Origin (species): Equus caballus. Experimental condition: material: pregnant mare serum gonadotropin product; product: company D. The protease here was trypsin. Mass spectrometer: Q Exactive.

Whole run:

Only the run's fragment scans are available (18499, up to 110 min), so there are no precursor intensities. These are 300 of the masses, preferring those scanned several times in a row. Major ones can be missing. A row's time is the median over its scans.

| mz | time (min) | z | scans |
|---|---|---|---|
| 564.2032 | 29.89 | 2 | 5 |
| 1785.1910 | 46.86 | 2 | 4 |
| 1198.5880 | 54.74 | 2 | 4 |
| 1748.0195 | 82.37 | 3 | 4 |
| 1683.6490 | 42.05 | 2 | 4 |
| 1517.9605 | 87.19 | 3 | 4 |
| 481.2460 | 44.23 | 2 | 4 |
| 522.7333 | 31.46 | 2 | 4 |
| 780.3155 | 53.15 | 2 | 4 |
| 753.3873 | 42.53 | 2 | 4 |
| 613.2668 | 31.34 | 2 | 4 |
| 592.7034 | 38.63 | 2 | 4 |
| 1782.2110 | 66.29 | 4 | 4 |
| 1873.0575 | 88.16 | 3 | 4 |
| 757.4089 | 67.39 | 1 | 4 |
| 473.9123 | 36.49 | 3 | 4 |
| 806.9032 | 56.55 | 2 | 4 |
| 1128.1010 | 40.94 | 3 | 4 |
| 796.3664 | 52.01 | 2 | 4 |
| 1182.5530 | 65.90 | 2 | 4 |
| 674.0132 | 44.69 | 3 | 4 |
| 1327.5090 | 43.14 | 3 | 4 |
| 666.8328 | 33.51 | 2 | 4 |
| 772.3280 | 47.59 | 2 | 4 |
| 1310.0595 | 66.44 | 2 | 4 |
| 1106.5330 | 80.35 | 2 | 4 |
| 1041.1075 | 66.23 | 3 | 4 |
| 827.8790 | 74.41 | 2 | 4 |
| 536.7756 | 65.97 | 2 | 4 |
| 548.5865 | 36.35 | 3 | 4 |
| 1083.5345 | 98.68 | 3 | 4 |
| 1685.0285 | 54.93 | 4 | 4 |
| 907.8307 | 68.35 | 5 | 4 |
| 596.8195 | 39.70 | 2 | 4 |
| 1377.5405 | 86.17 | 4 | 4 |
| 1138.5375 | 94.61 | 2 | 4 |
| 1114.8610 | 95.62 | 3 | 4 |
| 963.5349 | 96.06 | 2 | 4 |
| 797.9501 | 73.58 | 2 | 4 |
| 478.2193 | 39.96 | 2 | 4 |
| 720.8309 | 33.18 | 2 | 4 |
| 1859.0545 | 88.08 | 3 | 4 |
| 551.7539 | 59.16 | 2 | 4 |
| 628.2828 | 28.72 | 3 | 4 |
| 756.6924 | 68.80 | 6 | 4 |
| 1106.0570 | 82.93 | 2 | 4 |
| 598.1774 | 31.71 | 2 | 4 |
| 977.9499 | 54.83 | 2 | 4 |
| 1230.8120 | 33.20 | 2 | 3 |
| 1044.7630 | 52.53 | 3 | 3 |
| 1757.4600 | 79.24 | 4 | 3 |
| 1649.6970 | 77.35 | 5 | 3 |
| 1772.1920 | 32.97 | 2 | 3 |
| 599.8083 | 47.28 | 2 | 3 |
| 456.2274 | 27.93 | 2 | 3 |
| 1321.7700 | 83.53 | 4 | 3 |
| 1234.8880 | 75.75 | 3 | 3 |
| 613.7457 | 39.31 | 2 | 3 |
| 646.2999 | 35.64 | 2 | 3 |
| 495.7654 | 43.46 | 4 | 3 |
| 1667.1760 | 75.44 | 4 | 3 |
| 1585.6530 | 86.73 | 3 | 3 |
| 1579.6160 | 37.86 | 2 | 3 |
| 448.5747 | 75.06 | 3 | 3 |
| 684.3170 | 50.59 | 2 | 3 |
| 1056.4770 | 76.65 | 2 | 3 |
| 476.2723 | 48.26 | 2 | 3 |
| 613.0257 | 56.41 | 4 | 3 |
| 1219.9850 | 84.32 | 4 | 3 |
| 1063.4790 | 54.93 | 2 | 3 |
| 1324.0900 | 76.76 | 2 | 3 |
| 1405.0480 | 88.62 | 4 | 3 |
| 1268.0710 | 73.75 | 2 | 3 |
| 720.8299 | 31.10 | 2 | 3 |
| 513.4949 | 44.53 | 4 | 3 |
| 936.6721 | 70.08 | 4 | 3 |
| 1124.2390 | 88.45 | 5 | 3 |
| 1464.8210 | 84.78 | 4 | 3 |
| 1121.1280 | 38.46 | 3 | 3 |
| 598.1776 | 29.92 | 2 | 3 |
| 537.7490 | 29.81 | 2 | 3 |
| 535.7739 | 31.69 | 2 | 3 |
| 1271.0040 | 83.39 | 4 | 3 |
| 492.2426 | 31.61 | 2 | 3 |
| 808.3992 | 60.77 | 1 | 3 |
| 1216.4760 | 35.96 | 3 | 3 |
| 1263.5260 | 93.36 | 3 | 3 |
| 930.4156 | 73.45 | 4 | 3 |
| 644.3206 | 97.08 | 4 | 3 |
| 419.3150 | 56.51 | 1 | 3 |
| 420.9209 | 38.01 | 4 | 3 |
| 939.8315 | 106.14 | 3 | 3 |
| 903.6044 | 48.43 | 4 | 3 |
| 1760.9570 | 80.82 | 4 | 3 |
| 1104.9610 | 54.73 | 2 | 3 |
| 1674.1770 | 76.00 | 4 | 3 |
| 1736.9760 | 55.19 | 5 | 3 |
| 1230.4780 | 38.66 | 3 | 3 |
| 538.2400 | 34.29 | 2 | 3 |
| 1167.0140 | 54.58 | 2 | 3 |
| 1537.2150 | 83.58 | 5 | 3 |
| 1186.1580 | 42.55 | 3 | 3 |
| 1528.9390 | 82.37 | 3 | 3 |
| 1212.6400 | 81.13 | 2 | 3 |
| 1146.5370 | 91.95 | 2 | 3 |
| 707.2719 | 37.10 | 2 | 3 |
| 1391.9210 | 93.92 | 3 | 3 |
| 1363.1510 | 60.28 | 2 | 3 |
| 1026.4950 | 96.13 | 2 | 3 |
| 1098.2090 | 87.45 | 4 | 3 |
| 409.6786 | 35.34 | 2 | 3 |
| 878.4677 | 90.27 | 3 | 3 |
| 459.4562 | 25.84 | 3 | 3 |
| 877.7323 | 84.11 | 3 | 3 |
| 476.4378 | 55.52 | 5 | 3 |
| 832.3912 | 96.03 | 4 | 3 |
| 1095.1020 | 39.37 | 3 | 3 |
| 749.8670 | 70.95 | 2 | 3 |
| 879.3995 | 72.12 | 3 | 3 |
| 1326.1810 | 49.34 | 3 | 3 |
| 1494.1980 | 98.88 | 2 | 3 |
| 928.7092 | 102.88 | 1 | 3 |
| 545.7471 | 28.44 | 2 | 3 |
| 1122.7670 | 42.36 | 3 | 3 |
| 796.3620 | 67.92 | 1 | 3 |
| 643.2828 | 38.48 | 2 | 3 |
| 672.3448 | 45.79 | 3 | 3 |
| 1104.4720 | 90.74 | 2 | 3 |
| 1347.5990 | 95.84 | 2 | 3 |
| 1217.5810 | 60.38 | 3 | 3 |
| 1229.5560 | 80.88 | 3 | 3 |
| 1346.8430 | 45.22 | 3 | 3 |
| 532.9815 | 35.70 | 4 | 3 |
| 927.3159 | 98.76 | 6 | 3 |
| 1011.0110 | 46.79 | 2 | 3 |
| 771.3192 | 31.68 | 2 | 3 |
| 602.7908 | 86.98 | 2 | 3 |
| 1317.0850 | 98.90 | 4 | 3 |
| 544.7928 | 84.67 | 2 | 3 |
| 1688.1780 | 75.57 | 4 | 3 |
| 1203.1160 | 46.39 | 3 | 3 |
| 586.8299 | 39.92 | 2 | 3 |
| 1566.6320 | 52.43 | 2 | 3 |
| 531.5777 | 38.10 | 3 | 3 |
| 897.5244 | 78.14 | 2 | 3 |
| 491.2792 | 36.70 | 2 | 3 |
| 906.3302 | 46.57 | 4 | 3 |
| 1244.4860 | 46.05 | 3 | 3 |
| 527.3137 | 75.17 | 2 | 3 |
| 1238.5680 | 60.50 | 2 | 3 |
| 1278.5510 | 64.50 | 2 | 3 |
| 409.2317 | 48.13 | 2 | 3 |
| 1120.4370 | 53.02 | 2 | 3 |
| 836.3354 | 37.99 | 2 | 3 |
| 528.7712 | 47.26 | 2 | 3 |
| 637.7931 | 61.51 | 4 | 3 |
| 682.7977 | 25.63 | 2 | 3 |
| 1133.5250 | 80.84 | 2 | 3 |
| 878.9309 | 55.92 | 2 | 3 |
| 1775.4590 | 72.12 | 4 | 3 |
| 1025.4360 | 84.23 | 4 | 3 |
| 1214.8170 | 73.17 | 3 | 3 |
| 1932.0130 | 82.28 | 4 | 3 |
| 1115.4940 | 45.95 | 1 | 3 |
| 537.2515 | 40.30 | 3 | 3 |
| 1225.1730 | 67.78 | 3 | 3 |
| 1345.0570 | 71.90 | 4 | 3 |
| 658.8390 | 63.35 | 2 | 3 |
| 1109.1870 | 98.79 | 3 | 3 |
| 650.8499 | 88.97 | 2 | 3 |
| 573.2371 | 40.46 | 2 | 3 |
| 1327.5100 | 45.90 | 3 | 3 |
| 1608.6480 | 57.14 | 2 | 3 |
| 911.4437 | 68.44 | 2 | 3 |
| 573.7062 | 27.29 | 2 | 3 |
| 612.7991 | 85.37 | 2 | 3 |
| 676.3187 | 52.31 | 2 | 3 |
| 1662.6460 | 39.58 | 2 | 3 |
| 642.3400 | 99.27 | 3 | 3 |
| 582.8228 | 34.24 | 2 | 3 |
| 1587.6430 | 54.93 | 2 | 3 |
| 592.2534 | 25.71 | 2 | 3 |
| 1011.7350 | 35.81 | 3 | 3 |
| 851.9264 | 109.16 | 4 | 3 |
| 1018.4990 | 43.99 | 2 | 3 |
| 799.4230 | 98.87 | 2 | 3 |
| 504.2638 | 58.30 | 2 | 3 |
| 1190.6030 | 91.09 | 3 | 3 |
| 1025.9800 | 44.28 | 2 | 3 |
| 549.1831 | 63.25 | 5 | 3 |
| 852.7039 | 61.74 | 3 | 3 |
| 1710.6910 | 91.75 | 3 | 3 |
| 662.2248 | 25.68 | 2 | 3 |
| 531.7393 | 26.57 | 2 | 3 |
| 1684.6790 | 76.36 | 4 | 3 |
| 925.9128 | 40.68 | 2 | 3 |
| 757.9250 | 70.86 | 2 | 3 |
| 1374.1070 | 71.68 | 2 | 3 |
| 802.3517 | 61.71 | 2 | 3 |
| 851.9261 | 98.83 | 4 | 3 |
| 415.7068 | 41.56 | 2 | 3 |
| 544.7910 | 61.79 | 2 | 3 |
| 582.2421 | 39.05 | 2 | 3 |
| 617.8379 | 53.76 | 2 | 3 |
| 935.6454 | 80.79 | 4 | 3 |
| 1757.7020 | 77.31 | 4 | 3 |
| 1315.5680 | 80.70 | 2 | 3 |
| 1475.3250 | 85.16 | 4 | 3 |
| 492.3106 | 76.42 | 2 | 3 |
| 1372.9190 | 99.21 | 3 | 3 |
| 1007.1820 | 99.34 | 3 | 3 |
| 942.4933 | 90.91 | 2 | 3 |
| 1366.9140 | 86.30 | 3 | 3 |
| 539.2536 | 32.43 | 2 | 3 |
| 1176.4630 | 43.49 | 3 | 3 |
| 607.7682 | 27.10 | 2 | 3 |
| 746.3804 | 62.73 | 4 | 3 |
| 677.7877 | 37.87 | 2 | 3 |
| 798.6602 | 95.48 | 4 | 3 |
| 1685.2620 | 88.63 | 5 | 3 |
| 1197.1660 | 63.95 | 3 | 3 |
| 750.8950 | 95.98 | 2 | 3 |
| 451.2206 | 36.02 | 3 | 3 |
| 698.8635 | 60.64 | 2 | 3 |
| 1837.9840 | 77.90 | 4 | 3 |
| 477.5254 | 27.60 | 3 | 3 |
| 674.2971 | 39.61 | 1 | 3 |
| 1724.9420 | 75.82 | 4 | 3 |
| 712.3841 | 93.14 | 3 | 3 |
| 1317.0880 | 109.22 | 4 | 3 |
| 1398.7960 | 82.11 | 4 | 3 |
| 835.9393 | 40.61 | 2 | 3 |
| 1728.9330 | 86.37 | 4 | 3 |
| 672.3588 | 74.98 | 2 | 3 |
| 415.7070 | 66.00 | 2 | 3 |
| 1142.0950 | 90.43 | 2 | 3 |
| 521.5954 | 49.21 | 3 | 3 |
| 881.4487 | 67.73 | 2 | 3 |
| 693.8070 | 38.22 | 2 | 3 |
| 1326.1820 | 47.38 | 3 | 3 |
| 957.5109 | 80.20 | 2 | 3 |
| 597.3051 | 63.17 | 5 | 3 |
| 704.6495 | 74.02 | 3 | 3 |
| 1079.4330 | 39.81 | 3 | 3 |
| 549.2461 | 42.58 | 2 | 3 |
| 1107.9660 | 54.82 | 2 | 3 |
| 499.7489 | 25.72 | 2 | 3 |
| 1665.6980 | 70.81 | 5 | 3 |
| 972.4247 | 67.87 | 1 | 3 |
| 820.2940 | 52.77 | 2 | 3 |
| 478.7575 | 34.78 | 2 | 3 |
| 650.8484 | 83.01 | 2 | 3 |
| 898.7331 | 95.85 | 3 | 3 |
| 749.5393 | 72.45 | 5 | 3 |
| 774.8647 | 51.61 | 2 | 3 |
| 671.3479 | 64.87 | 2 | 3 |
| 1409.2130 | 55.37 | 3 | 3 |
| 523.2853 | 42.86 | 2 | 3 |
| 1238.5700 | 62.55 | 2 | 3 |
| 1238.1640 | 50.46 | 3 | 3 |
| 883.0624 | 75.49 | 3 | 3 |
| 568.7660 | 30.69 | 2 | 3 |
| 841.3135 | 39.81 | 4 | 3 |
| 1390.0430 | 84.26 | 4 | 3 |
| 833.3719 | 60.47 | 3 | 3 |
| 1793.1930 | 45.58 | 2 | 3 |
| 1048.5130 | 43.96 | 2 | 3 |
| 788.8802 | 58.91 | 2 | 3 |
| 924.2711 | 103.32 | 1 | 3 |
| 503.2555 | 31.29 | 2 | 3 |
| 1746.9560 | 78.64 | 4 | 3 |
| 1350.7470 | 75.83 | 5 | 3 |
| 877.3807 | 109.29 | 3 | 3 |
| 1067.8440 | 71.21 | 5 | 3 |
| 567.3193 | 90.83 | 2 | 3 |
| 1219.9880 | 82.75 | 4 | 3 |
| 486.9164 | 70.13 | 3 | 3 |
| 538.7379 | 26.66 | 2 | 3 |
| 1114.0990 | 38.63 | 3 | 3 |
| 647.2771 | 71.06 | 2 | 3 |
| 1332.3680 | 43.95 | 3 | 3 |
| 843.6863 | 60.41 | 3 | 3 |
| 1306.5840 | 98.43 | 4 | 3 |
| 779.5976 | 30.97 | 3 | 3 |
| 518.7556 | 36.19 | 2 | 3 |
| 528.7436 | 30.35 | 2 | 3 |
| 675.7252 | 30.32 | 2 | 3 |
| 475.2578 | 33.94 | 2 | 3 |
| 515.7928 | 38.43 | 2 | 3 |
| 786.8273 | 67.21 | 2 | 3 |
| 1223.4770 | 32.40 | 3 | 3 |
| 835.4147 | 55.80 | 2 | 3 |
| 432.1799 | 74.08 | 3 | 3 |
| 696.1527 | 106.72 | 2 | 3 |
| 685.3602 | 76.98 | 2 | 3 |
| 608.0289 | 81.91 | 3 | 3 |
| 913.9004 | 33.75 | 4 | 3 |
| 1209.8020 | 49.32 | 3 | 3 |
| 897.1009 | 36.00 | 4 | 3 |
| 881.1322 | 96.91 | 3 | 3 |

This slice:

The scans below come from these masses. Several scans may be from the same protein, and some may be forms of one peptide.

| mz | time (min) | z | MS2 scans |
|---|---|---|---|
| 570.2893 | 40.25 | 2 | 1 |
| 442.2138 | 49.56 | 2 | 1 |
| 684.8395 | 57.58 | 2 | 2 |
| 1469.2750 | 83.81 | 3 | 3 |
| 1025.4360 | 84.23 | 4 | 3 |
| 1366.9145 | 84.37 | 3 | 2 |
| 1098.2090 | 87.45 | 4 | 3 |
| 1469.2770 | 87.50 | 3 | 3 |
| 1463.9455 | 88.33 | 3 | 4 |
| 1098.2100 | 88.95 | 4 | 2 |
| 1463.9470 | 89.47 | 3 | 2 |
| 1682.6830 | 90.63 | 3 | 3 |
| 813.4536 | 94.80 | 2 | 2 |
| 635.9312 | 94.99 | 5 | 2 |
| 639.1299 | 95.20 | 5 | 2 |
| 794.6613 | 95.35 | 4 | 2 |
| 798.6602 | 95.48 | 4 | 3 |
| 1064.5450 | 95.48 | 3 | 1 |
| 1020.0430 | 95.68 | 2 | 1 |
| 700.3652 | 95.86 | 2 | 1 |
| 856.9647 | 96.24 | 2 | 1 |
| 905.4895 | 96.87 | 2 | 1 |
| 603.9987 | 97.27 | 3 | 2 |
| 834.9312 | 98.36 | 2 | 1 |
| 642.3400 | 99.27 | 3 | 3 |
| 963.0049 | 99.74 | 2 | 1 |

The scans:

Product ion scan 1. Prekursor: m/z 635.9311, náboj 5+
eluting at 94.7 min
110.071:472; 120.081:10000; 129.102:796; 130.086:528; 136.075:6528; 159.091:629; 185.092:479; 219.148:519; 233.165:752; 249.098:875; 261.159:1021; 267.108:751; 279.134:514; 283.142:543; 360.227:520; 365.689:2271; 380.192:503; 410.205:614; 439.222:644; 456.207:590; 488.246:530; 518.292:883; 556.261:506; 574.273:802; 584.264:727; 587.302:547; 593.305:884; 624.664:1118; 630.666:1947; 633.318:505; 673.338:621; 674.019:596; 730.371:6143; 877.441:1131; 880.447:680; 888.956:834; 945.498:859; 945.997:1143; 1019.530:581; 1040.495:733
Annotation:
immonium H	110.071
immonium F	120.081
y1-H2O	129.102
y1-NH3	130.086
immonium Y	136.075
immonium W	159.091
int(LF-CO)	233.165
b2-H2O	249.098
int(LF)	261.159
b2	267.108
int(LFV)	360.227
y6^2	365.689
b3	380.192
int(FVY)	410.205
y7^2	439.222
int(PDDK)	456.207
y4	518.292
b5-H2O	556.261
b5	574.273
int(PDDKQ)	584.264
b16^3	630.666
y5	633.318
b6	673.338
y6	730.371
y7	877.441
b15-NH3^2	880.447
b15^2	888.956
b16^2	945.498
b16^2 13C	945.997
y8	1040.495
Likeliest peptide: EHIGHVWFTKDP(ox)SIILFVYFPDDKQK, probability 0.25; alternatively EHIGHVW(ox)FTKDPSIILFVYFPDDKQK, probability 0.10; alternatively none of these, probability 0.65
Too few site-determining ions to place the modification firmly.

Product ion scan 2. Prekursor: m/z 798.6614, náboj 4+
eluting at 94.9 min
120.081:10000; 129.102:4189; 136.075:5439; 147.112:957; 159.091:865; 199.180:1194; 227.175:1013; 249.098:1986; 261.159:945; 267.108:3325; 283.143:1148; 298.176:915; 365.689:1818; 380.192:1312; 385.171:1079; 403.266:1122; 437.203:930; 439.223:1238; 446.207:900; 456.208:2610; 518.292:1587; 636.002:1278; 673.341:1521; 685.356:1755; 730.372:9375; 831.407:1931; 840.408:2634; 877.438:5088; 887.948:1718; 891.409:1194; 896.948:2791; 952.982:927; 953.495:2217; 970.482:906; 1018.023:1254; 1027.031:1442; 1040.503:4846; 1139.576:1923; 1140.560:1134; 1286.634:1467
Annotation:
immonium F	120.081
y1-H2O	129.102
immonium Y	136.075
y1	147.112
immonium W	159.091
int(II-CO)	199.180
int(II)	227.175
b2-H2O	249.098
int(LF)	261.159
b2	267.108
int(PSI)	298.176
y6^2	365.689
b3	380.192
y3	403.266
b7-H2O^2	437.203
y7^2	439.223
b7^2	446.207
int(PDDK)	456.208
y4	518.292
b16^3	636.002
b6	673.341
y6	730.372
b14-H2O^2	831.407
b14^2	840.408
y7	877.438
b15-H2O^2	887.948
b7	891.409
b15^2	896.948
b16^2	953.495
b17-H2O^2	1018.023
b17^2	1027.031
y8	1040.503
y9	1139.576
y10	1286.634
Likeliest peptide: EHIGHVW(diox)FTKDPSIILFVYFPDDKQK, probability 0.90

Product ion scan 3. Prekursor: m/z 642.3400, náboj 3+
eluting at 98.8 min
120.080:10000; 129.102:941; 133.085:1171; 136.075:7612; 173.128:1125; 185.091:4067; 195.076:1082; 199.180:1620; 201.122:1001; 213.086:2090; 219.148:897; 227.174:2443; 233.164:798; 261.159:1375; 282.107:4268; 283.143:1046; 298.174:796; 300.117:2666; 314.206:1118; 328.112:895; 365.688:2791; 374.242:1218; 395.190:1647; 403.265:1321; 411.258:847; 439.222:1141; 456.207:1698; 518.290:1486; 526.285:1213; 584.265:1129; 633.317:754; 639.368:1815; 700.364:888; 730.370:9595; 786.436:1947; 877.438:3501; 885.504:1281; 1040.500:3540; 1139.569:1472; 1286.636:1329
Compared with scan 2, the neutral mass is about 1266.62 Da lighter. Shared peaks include that scan's y4, y6, y6^2, y7, y7^2, y8, y9 and y10.
Annotation:
immonium F	120.080
y1-H2O	129.102
immonium Y	136.075
int(SI-CO)	173.128
a2	185.091
b2-H2O	195.076
int(II-CO)	199.180
int(SI)	201.122
b2	213.086
int(II)	227.174
int(LF-CO)	233.164
int(LF)	261.159
b3-H2O	282.107
int(PSI)	298.174
b3	300.117
int(SII)	314.206
int(PDD)	328.112
y6^2	365.688
int(ILF)	374.242
b4-H2O	395.190
y3	403.265
int(PSII)	411.258
y7^2	439.222
int(PDDK)	456.207
y4	518.290
b5	526.285
int(PDDKQ)	584.265
y5	633.317
b6	639.368
y11^2	700.364
y6	730.370
b7	786.436
y7	877.438
b8	885.504
y8	1040.500
y9	1139.569
y10	1286.636
Likeliest peptide: DPSIILFVYFPDDKQK, probability 0.99

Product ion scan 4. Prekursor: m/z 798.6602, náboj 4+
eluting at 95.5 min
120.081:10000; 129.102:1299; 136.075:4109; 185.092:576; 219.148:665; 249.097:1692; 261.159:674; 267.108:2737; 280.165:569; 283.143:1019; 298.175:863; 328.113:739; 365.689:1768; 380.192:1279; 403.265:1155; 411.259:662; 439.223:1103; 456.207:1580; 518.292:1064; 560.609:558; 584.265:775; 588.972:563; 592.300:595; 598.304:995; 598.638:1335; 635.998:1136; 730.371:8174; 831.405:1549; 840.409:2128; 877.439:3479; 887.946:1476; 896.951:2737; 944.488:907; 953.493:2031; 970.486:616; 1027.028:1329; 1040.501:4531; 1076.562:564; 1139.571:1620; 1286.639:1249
Annotation:
immonium F	120.081
y1-H2O	129.102
immonium Y	136.075
int(PS)	185.092
b2-H2O	249.097
int(LF)	261.159
b2	267.108
int(PSI-H2O)	280.165
int(PSI)	298.175
int(PDD)	328.113
y6^2	365.689
b3	380.192
y3	403.265
int(PSII)	411.259
y7^2	439.223
int(PDDK)	456.207
y4	518.292
b14^3	560.609
int(PDDKQ)	584.265
b15^3	598.304
b15^3 13C	598.638
b16^3	635.998
y6	730.371
b14-H2O^2	831.405
b14^2	840.409
y7	877.439
b15-H2O^2	887.946
b15^2	896.951
b16-H2O^2	944.488
b16^2	953.493
b17^2	1027.028
y8	1040.501
b18^2	1076.562
y9	1139.571
y10	1286.639
Likeliest peptide: EHIGHVW(diox)FTKDPSIILFVYFPDDKQK, probability 0.30; alternatively none of these, probability 0.70

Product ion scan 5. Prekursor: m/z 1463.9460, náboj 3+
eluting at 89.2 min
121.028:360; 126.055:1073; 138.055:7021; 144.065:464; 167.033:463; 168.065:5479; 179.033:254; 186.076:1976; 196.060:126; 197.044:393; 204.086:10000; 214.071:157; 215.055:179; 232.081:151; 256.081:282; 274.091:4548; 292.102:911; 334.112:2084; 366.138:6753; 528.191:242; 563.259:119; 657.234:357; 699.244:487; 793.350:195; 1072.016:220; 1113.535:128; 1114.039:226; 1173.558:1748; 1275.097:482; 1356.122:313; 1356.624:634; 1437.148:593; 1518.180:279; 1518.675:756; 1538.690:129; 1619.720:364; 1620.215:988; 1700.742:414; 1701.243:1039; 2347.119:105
Annotation: -
Likeliest peptide: unidentified

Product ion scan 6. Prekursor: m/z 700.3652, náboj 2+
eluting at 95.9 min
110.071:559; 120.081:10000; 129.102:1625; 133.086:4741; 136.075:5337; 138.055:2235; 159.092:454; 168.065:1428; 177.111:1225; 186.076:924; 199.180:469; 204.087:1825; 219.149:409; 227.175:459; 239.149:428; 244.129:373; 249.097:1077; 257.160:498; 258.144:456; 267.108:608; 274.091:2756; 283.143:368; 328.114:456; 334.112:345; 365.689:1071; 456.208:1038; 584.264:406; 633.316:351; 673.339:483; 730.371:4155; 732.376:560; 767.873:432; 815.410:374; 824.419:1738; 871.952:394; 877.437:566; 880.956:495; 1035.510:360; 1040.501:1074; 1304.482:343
Against scan 3, this peptide measures about 525.28 Da lighter. The peaks in common include scan 3's y5, y6, y6^2, y7 and y8.
Annotation:
immonium F	120.081
y1-H2O	129.102
immonium Y	136.075
int(DK)	244.129
y2-H2O	257.160
y2-NH3	258.144
int(PDD)	328.114
y6^2	365.689
int(PDDK)	456.208
int(PDDKQ)	584.264
y5	633.316
y6	730.371
y7	877.437
y8	1040.501
Likeliest peptide: LFVYFPDDKQK, probability 0.80; alternatively none of these, probability 0.20

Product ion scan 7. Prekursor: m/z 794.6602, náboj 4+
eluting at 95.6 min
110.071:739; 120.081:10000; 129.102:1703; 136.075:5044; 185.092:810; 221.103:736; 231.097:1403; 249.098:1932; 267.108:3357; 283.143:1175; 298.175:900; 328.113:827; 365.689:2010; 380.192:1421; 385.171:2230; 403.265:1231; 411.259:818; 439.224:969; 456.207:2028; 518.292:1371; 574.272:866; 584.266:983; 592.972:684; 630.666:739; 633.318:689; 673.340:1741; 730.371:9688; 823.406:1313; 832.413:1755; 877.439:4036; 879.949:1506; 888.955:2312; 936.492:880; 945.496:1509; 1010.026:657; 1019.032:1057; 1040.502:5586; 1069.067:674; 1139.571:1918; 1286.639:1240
Annotation:
immonium H	110.071
immonium F	120.081
y1-H2O	129.102
immonium Y	136.075
b2-H2O	249.098
b2	267.108
int(PDD)	328.113
y6^2	365.689
b3	380.192
y3	403.265
y7^2	439.224
int(PDDK)	456.207
y4	518.292
b5	574.272
int(PDDKQ)	584.266
b15^3	592.972
b16^3	630.666
y5	633.318
b6	673.340
y6	730.371
b14-H2O^2	823.406
b14^2	832.413
y7	877.439
b15-H2O^2	879.949
b15^2	888.955
b16-H2O^2	936.492
b16^2	945.496
b17-H2O^2	1010.026
b17^2	1019.032
y8	1040.502
y9	1139.571
y10	1286.639
Likeliest peptide: EHIGHVWFTKDP(ox)SIILFVYFPDDKQK, probability 0.50; alternatively EHIGHVW(ox)FTKDPSIILFVYFPDDKQK, probability 0.20; alternatively none of these, probability 0.30
Too few site-determining ions to place the modification firmly.

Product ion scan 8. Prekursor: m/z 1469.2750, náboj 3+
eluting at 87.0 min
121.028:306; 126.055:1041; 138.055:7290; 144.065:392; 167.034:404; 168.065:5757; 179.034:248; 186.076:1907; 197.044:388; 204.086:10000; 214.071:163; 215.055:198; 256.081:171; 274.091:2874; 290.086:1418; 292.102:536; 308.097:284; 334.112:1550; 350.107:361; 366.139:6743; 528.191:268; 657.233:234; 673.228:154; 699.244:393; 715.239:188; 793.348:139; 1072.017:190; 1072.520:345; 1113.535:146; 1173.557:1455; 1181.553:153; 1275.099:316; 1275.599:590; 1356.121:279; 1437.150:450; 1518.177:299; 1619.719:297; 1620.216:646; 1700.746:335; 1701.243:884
Annotation: -
Likeliest peptide: no confident match

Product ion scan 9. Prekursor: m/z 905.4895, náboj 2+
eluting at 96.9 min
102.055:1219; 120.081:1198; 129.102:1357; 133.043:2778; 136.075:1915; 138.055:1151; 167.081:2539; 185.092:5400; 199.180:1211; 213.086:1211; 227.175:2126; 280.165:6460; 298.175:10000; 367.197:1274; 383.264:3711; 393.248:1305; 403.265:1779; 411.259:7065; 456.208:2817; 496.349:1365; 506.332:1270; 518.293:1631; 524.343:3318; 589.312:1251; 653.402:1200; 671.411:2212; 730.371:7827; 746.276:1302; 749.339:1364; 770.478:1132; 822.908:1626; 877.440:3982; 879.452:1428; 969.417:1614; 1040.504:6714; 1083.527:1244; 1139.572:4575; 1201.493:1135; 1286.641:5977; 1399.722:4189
Against scan 3, this peptide measures about 115.03 Da lighter. Recurring here: scan 3's y3, y4, y6, y7, y8, y9 and y10. Shifted by that mass: that scan's b5 to 411.259 (b4 here), b6 to 524.343 (b5 here), b7 to 671.411 (b6 here), b8 to 770.478 (b7 here).
Annotation:
immonium F	120.081
y1-H2O	129.102
immonium Y	136.075
b2-H2O	167.081
b2	185.092
int(II-CO)	199.180
int(PD)	213.086
int(II)	227.175
b3-H2O	280.165
b3	298.175
a4	383.264
b4-H2O	393.248
y3	403.265
b4	411.259
int(PDDK)	456.208
a5	496.349
b5-H2O	506.332
y4	518.293
b5	524.343
b6-H2O	653.402
b6	671.411
y6	730.371
b7	770.478
y7	877.440
y8	1040.504
y9	1139.572
y10	1286.641
y11	1399.722
Likeliest peptide: PSIILFVYFPDDKQK, probability 0.99

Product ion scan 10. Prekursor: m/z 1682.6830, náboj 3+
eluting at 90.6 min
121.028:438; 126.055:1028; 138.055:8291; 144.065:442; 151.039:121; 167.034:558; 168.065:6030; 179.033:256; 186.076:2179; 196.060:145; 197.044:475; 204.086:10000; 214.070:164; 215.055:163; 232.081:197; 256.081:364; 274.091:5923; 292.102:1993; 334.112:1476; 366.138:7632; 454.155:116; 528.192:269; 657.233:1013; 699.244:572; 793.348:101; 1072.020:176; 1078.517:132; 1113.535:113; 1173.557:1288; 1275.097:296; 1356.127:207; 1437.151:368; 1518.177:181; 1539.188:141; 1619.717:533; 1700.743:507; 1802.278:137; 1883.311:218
Annotation: -
Likeliest peptide: not identified

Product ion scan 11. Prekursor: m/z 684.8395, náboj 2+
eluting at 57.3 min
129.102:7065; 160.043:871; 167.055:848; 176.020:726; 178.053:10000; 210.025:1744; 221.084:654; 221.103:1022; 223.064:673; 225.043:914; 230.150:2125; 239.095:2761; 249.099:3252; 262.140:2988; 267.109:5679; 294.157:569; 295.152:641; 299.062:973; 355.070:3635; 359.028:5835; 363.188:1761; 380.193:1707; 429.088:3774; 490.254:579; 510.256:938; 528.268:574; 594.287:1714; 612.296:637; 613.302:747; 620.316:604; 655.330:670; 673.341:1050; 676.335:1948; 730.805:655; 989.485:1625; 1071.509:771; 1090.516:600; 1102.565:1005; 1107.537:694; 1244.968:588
Compared with scan 2, this peptide measures about 1822.95 Da lighter. Recurring here: scan 2's b2, b3 and b6.
Annotation:
b2-H2O	249.099
y2	262.140
b2	267.109
int(GHV)	294.157
y3	363.188
b3	380.193
y4	510.256
y10^2	620.316
b6-H2O	655.330
b6	673.341
y8	989.485
y9	1102.565
b9	1107.537
Likeliest peptide: EHIGHVWFTKD, probability 0.99

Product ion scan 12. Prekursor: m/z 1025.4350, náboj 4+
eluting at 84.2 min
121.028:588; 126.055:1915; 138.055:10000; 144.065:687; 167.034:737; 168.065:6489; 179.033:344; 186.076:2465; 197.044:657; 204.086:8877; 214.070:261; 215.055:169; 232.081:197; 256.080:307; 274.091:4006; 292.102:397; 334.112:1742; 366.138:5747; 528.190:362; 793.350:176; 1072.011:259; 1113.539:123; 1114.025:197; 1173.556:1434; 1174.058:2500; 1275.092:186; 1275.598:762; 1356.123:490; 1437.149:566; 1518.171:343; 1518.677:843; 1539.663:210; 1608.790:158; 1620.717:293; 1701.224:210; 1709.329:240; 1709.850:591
Annotation: -
Likeliest peptide: unassigned

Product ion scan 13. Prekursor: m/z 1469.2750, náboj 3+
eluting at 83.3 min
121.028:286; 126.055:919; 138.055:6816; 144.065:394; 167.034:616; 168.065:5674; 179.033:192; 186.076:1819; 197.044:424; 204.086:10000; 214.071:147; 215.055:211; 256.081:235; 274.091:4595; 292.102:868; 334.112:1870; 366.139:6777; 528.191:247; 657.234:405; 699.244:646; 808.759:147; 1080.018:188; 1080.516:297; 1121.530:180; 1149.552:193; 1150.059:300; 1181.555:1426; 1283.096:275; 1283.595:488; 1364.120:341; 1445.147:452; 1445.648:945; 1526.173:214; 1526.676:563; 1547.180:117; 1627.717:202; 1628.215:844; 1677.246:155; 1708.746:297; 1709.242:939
Annotation: -
Likeliest peptide: no confident match

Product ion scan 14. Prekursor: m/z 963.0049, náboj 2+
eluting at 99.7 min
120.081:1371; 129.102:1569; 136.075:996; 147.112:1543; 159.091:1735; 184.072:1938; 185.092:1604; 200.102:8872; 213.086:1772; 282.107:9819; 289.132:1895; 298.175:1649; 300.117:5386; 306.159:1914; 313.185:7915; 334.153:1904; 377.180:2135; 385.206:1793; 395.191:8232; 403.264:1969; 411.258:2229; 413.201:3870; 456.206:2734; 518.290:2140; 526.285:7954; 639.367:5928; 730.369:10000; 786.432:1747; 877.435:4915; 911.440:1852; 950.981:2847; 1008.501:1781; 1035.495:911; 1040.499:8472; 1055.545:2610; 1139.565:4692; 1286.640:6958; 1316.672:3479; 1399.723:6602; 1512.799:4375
The same neutral mass as scan 3, in a different charge state. Shared peaks include that scan's b7, y3, y4, y6, y7, y8, y9 and y10.
Annotation:
immonium F	120.081
y1-H2O	129.102
immonium Y	136.075
y1	147.112
a2	185.092
b2	213.086
b3-H2O	282.107
int(PSI)	298.175
b3	300.117
a4	385.206
b4-H2O	395.191
y3	403.264
int(PSII)	411.258
b4	413.201
int(PDDK)	456.206
y4	518.290
b5	526.285
b6	639.367
y6	730.369
b7	786.432
y7	877.435
y8	1040.499
y9	1139.565
y10	1286.640
y11	1399.723
y12	1512.799
Likeliest peptide: DPSIILFVYFPDDKQK, probability 0.99

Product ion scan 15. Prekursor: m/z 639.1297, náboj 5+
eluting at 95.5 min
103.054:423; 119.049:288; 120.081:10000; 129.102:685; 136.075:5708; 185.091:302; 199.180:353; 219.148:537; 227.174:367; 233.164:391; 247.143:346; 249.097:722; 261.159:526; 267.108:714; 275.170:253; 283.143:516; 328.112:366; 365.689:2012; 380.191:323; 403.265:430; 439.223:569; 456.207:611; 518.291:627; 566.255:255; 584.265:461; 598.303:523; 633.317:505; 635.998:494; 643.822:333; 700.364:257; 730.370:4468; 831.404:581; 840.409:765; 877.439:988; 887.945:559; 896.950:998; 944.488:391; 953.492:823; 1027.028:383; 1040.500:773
The same neutral mass as scan 2, at another charge. The peaks in common include scan 2's b17^2, y3, y4, y6, y6^2, y7, y7^2 and y8.
Annotation:
immonium F	120.081
y1-H2O	129.102
immonium Y	136.075
int(PS)	185.091
int(II-CO)	199.180
int(FV-CO)	219.148
int(II)	227.174
int(LF-CO)	233.164
int(FV)	247.143
b2-H2O	249.097
int(LF)	261.159
b2	267.108
y2	275.170
int(PDD)	328.112
y6^2	365.689
b3	380.191
y3	403.265
y7^2	439.223
int(PDDK)	456.207
y4	518.291
int(VW(diox)FT)	566.255
int(PDDKQ)	584.265
b15^3	598.303
y5	633.317
b16^3	635.998
y10^2	643.822
y11^2	700.364
y6	730.370
b14-H2O^2	831.404
b14^2	840.409
y7	877.439
b15-H2O^2	887.945
b15^2	896.950
b16-H2O^2	944.488
b16^2	953.492
b17^2	1027.028
y8	1040.500
Likeliest peptide: EHIGHVW(diox)FTKDPSIILFVYFPDDKQK, probability 0.75; alternatively none of these, probability 0.25

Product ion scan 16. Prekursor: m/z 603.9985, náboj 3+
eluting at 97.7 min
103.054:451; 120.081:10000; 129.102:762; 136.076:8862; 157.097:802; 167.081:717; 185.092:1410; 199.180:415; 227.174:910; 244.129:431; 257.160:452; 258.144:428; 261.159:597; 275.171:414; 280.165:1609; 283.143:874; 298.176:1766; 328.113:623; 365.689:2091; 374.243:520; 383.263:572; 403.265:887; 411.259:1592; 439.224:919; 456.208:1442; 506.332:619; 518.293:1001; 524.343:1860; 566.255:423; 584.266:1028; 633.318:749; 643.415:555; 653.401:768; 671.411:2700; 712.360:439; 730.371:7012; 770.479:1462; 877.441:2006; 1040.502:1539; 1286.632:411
Same neutral mass as scan 9, in a different charge state. Shared peaks include that scan's b6, b7, y3, y4, y6, y7, y8 and y10.
Annotation:
immonium F	120.081
y1-H2O	129.102
immonium Y	136.076
a2	157.097
b2-H2O	167.081
b2	185.092
int(II-CO)	199.180
int(II)	227.174
int(DK)	244.129
y2-H2O	257.160
y2-NH3	258.144
int(LF)	261.159
y2	275.171
b3-H2O	280.165
b3	298.176
int(PDD)	328.113
y6^2	365.689
int(ILF)	374.243
a4	383.263
y3	403.265
b4	411.259
y7^2	439.224
int(PDDK)	456.208
b5-H2O	506.332
y4	518.293
b5	524.343
int(PDDKQ)	584.266
y5	633.318
a6	643.415
b6-H2O	653.401
b6	671.411
y6-H2O	712.360
y6	730.371
b7	770.479
y7	877.441
y8	1040.502
y10	1286.632
Likeliest peptide: PSIILFVYFPDDKQK, probability 0.99

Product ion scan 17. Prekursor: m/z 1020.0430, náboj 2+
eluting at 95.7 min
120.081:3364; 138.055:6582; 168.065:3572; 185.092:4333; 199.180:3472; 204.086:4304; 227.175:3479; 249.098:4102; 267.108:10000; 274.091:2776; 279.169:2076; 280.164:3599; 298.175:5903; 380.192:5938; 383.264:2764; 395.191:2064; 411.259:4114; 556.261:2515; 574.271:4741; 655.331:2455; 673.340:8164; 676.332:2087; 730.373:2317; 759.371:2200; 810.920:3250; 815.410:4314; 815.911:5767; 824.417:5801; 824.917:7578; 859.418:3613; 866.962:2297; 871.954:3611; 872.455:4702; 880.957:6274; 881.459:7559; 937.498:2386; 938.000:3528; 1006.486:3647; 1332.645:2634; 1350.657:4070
Against scan 11, this peptide measures about 670.41 Da heavier. Shared peaks include scan 11's b2, b3 and b6.
Annotation:
immonium F	120.081
int(PS)	185.092
int(II-CO)	199.180
int(II)	227.175
b2-H2O	249.098
b2	267.108
y2	279.169
int(PSI-H2O)	280.164
int(PSI)	298.175
b3	380.192
int(PSII)	411.259
b5-H2O	556.261
b5	574.271
b6-H2O	655.331
b6	673.340
b14-H2O^2	815.410
b14-H2O^2 13C	815.911
b14^2	824.417
b14^2 13C	824.917
b7	859.418
b15-H2O^2	871.954
b15-H2O^2 13C	872.455
b15^2	880.957
b15^2 13C	881.459
b16^2	937.498
b16^2 13C	938.000
b8	1006.486
b11-H2O	1332.645
b11	1350.657
Likeliest peptide: EHIGHVWFTKDPSIILF, probability 0.99

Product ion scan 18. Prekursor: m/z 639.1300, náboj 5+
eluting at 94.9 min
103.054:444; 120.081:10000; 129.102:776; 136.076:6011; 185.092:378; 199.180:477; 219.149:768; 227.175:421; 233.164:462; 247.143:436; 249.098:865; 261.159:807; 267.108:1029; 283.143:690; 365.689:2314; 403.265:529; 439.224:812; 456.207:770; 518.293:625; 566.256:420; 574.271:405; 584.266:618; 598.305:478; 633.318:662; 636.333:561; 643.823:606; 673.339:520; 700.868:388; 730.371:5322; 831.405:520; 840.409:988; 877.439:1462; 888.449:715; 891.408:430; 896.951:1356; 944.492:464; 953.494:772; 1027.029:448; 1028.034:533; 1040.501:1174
Same neutral mass as scan 2, at another charge and at about the same time. Recurring here: that scan's b17^2, y3, y4, y6, y6^2, y7, y7^2 and y8.
Annotation:
immonium F	120.081
y1-H2O	129.102
immonium Y	136.076
int(PS)	185.092
int(II-CO)	199.180
int(FV-CO)	219.149
int(II)	227.175
int(LF-CO)	233.164
int(FV)	247.143
b2-H2O	249.098
int(LF)	261.159
b2	267.108
y6^2	365.689
y3	403.265
y7^2	439.224
int(PDDK)	456.207
y4	518.293
int(VW(diox)FT)	566.256
b5	574.271
int(PDDKQ)	584.266
b15^3	598.305
y5	633.318
y10^2	643.823
b6	673.339
y6	730.371
b14-H2O^2	831.405
b14^2	840.409
y7	877.439
b7	891.408
b15^2	896.951
b16-H2O^2	944.492
b16^2	953.494
b17^2	1027.029
y8	1040.501
Likeliest peptide: EHIGHVW(diox)FTKDPSIILFVYFPDDKQK, probability 0.85; alternatively none of these, probability 0.15

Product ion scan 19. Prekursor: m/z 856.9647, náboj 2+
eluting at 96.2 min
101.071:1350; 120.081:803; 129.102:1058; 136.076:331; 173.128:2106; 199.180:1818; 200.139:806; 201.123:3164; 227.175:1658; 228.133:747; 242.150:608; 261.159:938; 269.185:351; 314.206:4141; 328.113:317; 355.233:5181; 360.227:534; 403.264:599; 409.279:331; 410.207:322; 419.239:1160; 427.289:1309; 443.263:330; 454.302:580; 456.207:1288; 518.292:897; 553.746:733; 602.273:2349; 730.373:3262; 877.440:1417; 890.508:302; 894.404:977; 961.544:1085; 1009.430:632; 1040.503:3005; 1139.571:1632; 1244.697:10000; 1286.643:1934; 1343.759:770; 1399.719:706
Compared with scan 9, this peptide measures about 97.05 Da lighter. The peaks in common include scan 9's y3, y4, y6, y7, y8, y9, y10 and y11. Shifted by that mass: scan 9's b3 to 201.123 (b2 here), b4 to 314.206 (b3 here), b5 to 427.289 (b4 here).
Annotation:
immonium Q	101.071
immonium F	120.081
y1-H2O	129.102
immonium Y	136.076
a2	173.128
int(II-CO)	199.180
b2	201.123
int(II)	227.175
int(LF)	261.159
b3	314.206
int(PDD)	328.113
int(LFV)	360.227
y3	403.264
b4-H2O	409.279
int(FVY)	410.207
b4	427.289
int(PDDK)	456.207
y4	518.292
y6	730.373
y7	877.440
y8	1040.503
y9	1139.571
y10	1286.643
y11	1399.719
Likeliest peptide: SIILFVYFPDDKQK, probability 0.99

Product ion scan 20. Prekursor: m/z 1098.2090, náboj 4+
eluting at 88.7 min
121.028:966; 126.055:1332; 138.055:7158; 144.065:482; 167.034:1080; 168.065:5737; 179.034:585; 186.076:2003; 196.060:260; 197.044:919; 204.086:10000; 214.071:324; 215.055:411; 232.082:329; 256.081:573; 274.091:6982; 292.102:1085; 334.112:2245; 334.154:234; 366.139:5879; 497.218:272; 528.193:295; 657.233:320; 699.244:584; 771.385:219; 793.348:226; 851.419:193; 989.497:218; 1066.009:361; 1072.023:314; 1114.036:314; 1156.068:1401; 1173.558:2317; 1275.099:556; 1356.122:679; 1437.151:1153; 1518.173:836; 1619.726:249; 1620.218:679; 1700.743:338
Annotation: -
Likeliest peptide: no confident match

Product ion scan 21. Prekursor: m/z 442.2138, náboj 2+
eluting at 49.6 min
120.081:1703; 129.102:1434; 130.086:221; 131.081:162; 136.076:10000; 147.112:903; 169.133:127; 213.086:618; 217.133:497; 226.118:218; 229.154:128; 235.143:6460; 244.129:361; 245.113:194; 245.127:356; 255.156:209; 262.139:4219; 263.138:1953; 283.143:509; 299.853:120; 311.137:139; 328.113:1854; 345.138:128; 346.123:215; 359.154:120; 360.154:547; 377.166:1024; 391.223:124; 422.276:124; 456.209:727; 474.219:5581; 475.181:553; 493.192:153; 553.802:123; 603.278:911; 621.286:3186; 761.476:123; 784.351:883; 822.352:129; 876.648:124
Annotation:
immonium F	120.081
y1-H2O	129.102
y1-NH3	130.086
immonium Y	136.076
y1	147.112
int(PD)	213.086
a2	235.143
y2-H2O	244.129
y2-NH3	245.113
b2-H2O	245.127
y2	262.139
b2	263.138
int(YF-CO)	283.143
int(YF)	311.137
int(PDD)	328.113
y3-H2O	359.154
int(FPD)	360.154
y3	377.166
y4-H2O	456.209
y4	474.219
int(FPDD)	475.181
y5-H2O	603.278
y5	621.286
y6	784.351
Likeliest peptide: VYFPDDK, probability 0.99

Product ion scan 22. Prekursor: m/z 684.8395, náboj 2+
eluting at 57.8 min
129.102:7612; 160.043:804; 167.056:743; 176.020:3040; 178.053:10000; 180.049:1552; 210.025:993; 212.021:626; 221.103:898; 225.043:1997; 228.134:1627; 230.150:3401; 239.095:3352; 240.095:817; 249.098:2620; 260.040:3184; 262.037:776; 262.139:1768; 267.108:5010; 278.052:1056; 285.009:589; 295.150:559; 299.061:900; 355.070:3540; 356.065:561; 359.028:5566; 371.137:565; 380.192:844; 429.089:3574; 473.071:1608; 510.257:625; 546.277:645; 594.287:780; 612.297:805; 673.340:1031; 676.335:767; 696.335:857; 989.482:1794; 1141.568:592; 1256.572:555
Same precursor as scan 11. Shared peaks include that scan's b2, b3, b6, y2, y4 and y8.
Annotation:
b2-H2O	249.098
y2	262.139
b2	267.108
b3	380.192
y4	510.257
b6	673.340
y5	696.335
y8	989.482
Likeliest peptide: EHIGHVWFTKD, probability 0.99

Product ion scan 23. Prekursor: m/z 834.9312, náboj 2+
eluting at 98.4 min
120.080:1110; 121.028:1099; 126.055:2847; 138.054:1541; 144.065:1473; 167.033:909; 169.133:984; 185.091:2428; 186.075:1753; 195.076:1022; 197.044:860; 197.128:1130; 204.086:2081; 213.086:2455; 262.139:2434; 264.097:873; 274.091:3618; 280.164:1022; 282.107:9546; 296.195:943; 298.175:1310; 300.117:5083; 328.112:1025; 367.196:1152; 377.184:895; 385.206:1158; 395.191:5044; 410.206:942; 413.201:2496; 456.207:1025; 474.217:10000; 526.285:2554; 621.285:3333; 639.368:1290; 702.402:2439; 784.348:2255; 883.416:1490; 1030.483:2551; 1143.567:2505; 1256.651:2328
Compared with scan 14, this peptide measures about 256.15 Da lighter. Shared peaks include scan 14's b2, b3, b4, b5 and b6. Shifted by that mass: that scan's y4 to 262.139 (y2 here), y6 to 474.217 (y4 here), y7 to 621.285 (y5 here), y8 to 784.348 (y6 here), y9 to 883.416 (y7 here).
Annotation:
immonium F	120.080
a2	185.091
b2-H2O	195.076
b2	213.086
y2	262.139
int(PSI-H2O)	280.164
b3-H2O	282.107
int(PSI)	298.175
b3	300.117
int(PDD)	328.112
a4	385.206
b4-H2O	395.191
int(FVY)	410.206
b4	413.201
y4-H2O	456.207
y4	474.217
b5	526.285
y5	621.285
b6	639.368
y6	784.348
y7	883.416
y8	1030.483
y9	1143.567
y10	1256.651
Likeliest peptide: DPSIILFVYFPDDK, probability 0.99

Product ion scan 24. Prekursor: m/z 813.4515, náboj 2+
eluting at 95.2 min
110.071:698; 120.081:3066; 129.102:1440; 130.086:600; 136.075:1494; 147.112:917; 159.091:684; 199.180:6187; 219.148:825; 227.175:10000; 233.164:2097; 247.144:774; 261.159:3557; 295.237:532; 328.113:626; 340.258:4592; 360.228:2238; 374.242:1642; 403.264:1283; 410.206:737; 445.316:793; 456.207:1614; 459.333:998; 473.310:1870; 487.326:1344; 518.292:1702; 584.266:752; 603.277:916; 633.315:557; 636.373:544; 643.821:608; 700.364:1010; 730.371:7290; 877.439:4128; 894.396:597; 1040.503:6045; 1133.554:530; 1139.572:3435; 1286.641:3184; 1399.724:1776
Compared with scan 19, this peptide measures about 87.03 Da lighter. Shared peaks include that scan's y3, y4, y6, y7, y8, y9, y10 and y11. Shifted by that mass: that scan's b3 to 227.175 (b2 here), b4 to 340.258 (b3 here).
Annotation:
immonium F	120.081
y1-H2O	129.102
y1-NH3	130.086
immonium Y	136.075
y1	147.112
a2	199.180
int(FV-CO)	219.148
b2	227.175
int(LF-CO)	233.164
int(FV)	247.144
int(LF)	261.159
int(PDD)	328.113
b3	340.258
int(LFV)	360.228
int(ILF)	374.242
y3	403.264
int(FVY)	410.206
int(PDDK)	456.207
a4	459.333
int(ILFV)	473.310
b4	487.326
y4	518.292
int(PDDKQ)	584.266
y5	633.315
y10^2	643.821
y11^2	700.364
y6	730.371
y7	877.439
y8	1040.503
y9	1139.572
y10	1286.641
y11	1399.724
Likeliest peptide: IILFVYFPDDKQK, probability 0.99

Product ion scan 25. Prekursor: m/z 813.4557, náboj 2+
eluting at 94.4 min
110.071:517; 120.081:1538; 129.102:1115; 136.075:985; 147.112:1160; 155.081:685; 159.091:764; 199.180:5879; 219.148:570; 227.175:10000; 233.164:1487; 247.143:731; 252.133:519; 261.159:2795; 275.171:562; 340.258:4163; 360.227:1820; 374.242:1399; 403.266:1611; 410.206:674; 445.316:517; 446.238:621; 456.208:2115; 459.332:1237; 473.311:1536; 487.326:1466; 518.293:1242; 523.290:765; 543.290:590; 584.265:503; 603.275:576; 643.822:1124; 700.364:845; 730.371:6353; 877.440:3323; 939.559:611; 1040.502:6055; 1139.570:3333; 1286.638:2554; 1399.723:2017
The same precursor as scan 24. The peaks in common include that scan's y6, y7, y8, y9, y10, y10^2, y11 and y11^2.
Annotation:
immonium F	120.081
y1-H2O	129.102
immonium Y	136.075
y1	147.112
a2	199.180
int(FV-CO)	219.148
b2	227.175
int(LF-CO)	233.164
int(FV)	247.143
int(LF)	261.159
y2	275.171
b3	340.258
int(LFV)	360.227
int(ILF)	374.242
y3	403.266
int(FVY)	410.206
int(PDDK)	456.208
a4	459.332
int(ILFV)	473.311
b4	487.326
y4	518.293
int(LFVY)	523.290
int(PDDKQ)	584.265
y10^2	643.822
y11^2	700.364
y6	730.371
y7	877.440
y8	1040.502
y9	1139.570
y10	1286.638
y11	1399.723
Likeliest peptide: IILFVYFPDDKQK, probability 0.90

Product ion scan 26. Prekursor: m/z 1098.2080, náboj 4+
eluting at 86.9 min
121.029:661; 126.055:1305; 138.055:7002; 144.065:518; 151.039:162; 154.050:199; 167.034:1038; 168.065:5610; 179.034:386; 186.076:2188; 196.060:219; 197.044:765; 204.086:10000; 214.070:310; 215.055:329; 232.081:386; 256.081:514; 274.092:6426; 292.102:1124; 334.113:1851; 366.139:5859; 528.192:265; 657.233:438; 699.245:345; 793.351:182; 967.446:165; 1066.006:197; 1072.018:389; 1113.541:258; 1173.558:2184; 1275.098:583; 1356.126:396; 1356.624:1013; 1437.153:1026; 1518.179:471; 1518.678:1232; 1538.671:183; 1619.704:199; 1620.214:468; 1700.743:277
Annotation: -
Likeliest peptide: not identified

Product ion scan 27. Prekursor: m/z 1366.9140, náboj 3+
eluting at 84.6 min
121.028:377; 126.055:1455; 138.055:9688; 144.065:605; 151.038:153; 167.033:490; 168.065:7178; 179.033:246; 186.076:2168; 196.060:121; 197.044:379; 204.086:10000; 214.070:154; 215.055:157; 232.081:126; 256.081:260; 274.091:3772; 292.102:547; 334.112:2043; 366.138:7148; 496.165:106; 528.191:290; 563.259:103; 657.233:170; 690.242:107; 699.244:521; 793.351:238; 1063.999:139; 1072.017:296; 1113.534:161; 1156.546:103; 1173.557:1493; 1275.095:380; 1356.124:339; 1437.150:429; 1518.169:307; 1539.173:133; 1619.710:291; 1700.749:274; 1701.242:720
Annotation: -
Likeliest peptide: none found

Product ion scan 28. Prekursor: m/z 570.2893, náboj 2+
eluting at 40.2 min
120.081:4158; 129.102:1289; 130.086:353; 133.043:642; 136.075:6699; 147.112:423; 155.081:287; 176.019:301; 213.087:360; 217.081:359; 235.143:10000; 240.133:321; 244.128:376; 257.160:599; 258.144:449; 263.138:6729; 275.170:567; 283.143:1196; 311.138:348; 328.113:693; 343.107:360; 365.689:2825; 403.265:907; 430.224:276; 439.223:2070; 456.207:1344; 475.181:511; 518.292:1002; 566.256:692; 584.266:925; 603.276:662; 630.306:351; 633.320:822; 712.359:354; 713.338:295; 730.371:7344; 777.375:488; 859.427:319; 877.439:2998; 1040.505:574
Relative to scan 21, this peptide measures about 256.15 Da heavier. Recurring here: scan 21's b2 and y1. Shifted by that mass: that scan's y2 to 518.292 (y4 here), y3 to 633.320 (y5 here), y4 to 730.371 (y6 here), y5 to 877.439 (y7 here), y6 to 1040.505 (y8 here).
Annotation:
immonium F	120.081
y1-H2O	129.102
y1-NH3	130.086
immonium Y	136.075
y1	147.112
int(PD)	213.087
a2	235.143
int(DK)	244.128
y2-H2O	257.160
y2-NH3	258.144
b2	263.138
y2	275.170
int(YF-CO)	283.143
int(YF)	311.138
int(PDD)	328.113
y6^2	365.689
y3	403.265
y7^2	439.223
int(PDDK)	456.207
int(FPDD)	475.181
y4	518.292
int(PDDKQ)	584.266
y5	633.320
y6-H2O	712.359
y6-NH3	713.338
y6	730.371
y7-H2O	859.427
y7	877.439
y8	1040.505
Likeliest peptide: VYFPDDKQK, probability 0.99

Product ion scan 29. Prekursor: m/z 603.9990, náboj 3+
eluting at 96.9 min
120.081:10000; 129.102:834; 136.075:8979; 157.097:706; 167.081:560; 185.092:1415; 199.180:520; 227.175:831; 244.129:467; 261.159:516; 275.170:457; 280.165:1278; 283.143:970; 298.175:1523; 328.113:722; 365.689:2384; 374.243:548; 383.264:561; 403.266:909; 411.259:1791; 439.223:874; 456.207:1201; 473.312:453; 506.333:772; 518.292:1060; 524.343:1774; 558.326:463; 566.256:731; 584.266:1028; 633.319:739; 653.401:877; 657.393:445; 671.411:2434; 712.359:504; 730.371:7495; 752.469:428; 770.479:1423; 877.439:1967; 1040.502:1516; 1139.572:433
Same precursor as scan 16. Recurring here: that scan's y3, y4, y5, y6, y6^2, y7, y7^2 and y8.
Annotation:
immonium F	120.081
y1-H2O	129.102
immonium Y	136.075
a2	157.097
b2-H2O	167.081
b2	185.092
int(II-CO)	199.180
int(II)	227.175
int(DK)	244.129
int(LF)	261.159
y2	275.170
b3-H2O	280.165
b3	298.175
int(PDD)	328.113
y6^2	365.689
int(ILF)	374.243
a4	383.264
y3	403.266
b4	411.259
y7^2	439.223
int(PDDK)	456.207
int(ILFV)	473.312
b5-H2O	506.333
y4	518.292
b5	524.343
int(PDDKQ)	584.266
y5	633.319
b6-H2O	653.401
b6	671.411
y6-H2O	712.359
y6	730.371
b7-H2O	752.469
b7	770.479
y7	877.439
y8	1040.502
y9	1139.572
Likeliest peptide: PSIILFVYFPDDKQK, probability 0.99

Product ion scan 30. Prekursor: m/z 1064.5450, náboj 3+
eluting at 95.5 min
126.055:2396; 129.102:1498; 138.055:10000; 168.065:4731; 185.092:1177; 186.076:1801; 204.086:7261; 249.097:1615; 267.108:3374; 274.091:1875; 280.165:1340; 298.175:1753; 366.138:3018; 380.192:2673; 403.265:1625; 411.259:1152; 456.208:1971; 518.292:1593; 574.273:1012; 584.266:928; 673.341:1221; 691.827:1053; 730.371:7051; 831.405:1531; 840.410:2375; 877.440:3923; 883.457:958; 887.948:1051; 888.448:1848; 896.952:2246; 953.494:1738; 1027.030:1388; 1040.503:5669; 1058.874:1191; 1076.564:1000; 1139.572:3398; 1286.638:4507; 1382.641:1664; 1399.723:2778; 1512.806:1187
Same neutral mass as scan 18, in a different charge state. Shared peaks include that scan's b15^2, b16^2, b17^2, y3, y4, y6, y7 and y8.
Annotation:
y1-H2O	129.102
int(PS)	185.092
b2-H2O	249.097
b2	267.108
int(PSI-H2O)	280.165
int(PSI)	298.175
b3	380.192
y3	403.265
int(PSII)	411.259
int(PDDK)	456.208
y4	518.292
b5	574.273
int(PDDKQ)	584.266
b6	673.341
b11^2	691.827
y6	730.371
b14-H2O^2	831.405
b14^2	840.410
y7	877.440
b15-H2O^2	887.948
b15-H2O^2 13C	888.448
b15^2	896.952
b16^2	953.494
b17^2	1027.030
y8	1040.503
prec-NH3^3	1058.874
b18^2	1076.564
y9	1139.572
y10	1286.638
b11	1382.641
y11	1399.723
y12	1512.806
Likeliest peptide: EHIGHVW(diox)FTKDPSIILFVYFPDDKQK, probability 0.85; alternatively none of these, probability 0.15

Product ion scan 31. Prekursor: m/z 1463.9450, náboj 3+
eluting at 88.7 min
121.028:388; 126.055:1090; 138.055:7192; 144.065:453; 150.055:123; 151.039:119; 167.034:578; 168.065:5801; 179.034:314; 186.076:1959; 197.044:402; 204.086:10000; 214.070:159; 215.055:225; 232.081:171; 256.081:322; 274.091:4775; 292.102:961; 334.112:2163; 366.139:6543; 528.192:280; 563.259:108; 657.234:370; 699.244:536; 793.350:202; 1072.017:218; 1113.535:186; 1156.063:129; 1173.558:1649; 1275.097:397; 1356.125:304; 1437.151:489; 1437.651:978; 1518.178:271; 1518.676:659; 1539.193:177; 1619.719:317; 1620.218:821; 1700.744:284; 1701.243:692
Annotation: -
Likeliest peptide: no confident match

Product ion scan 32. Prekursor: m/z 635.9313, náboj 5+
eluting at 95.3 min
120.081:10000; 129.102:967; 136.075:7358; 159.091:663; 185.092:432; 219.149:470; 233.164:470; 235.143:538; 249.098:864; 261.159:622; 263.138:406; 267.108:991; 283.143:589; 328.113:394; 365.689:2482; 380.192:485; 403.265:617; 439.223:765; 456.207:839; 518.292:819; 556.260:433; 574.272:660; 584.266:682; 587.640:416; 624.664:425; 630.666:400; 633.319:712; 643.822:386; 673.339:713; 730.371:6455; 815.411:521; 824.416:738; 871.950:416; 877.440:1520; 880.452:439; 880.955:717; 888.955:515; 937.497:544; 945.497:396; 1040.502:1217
Annotation: -
Likeliest peptide: unknown

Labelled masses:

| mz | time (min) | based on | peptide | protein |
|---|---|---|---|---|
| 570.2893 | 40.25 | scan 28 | VYFPDDKQK | Lipocalin/cytosolic fatty-acid binding domain-containing protein (A0A9L0RPN5) |
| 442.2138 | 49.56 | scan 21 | VYFPDDK | Lipocalin/cytosolic fatty-acid binding domain-containing protein (A0A9L0RPN5) |
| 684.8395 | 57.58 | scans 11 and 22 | EHIGHVWFTKD | Lipocalin/cytosolic fatty-acid binding domain-containing protein (A0A9L0RPN5) |
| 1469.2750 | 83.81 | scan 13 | unknown | - |
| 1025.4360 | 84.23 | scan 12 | unknown | - |
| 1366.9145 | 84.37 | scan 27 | unknown | - |
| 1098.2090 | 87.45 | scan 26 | unknown | - |
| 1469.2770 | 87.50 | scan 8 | unknown | - |
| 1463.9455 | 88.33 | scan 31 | unknown | - |
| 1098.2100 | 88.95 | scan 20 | unknown | - |
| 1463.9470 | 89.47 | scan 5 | unknown | - |
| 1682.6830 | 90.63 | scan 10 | unknown | - |
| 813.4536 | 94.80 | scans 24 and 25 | IILFVYFPDDKQK | Lipocalin/cytosolic fatty-acid binding domain-containing protein (A0A9L0RPN5) |
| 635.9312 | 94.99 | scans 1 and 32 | EHIGHVWFTKDP(ox)SIILFVYFPDDKQK (only a guess) | Lipocalin/cytosolic fatty-acid binding domain-containing protein (A0A9L0RPN5), if the peptide is right |
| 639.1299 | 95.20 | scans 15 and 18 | EHIGHVW(diox)FTKDPSIILFVYFPDDKQK | Lipocalin/cytosolic fatty-acid binding domain-containing protein (A0A9L0RPN5) |
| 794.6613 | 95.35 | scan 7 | EHIGHVWFTKDP(ox)SIILFVYFPDDKQK (only a guess) | Lipocalin/cytosolic fatty-acid binding domain-containing protein (A0A9L0RPN5), if the peptide is right |
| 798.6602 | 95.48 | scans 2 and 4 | EHIGHVW(diox)FTKDPSIILFVYFPDDKQK | Lipocalin/cytosolic fatty-acid binding domain-containing protein (A0A9L0RPN5) |
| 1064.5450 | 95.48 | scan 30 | EHIGHVW(diox)FTKDPSIILFVYFPDDKQK | Lipocalin/cytosolic fatty-acid binding domain-containing protein (A0A9L0RPN5) |
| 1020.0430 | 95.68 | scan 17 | EHIGHVWFTKDPSIILF | Lipocalin/cytosolic fatty-acid binding domain-containing protein (A0A9L0RPN5) |
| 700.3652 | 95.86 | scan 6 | LFVYFPDDKQK (uncertain) | Lipocalin/cytosolic fatty-acid binding domain-containing protein (A0A9L0RPN5), if the peptide is right |
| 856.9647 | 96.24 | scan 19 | SIILFVYFPDDKQK | Lipocalin/cytosolic fatty-acid binding domain-containing protein (A0A9L0RPN5) |
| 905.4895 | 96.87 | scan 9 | PSIILFVYFPDDKQK | Lipocalin/cytosolic fatty-acid binding domain-containing protein (A0A9L0RPN5) |
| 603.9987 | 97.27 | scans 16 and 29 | PSIILFVYFPDDKQK | Lipocalin/cytosolic fatty-acid binding domain-containing protein (A0A9L0RPN5) |
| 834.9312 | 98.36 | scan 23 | DPSIILFVYFPDDK | Lipocalin/cytosolic fatty-acid binding domain-containing protein (A0A9L0RPN5) |
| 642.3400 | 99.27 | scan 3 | DPSIILFVYFPDDKQK | Lipocalin/cytosolic fatty-acid binding domain-containing protein (A0A9L0RPN5) |
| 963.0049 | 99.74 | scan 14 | DPSIILFVYFPDDKQK | Lipocalin/cytosolic fatty-acid binding domain-containing protein (A0A9L0RPN5) |

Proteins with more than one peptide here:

- Scans 2, 3, 9, 11, 14, 16, 17, 18, 19, 21, 22, 23, 24, 25, 28, 29 and 30: 10 peptides of Lipocalin/cytosolic fatty-acid binding domain-containing protein (LOC100050100, A0A9L0RPN5). These scans cover residues 114-139 of its 201 residues. Scans 1, 4, 6, 7 and 15 may belong here too.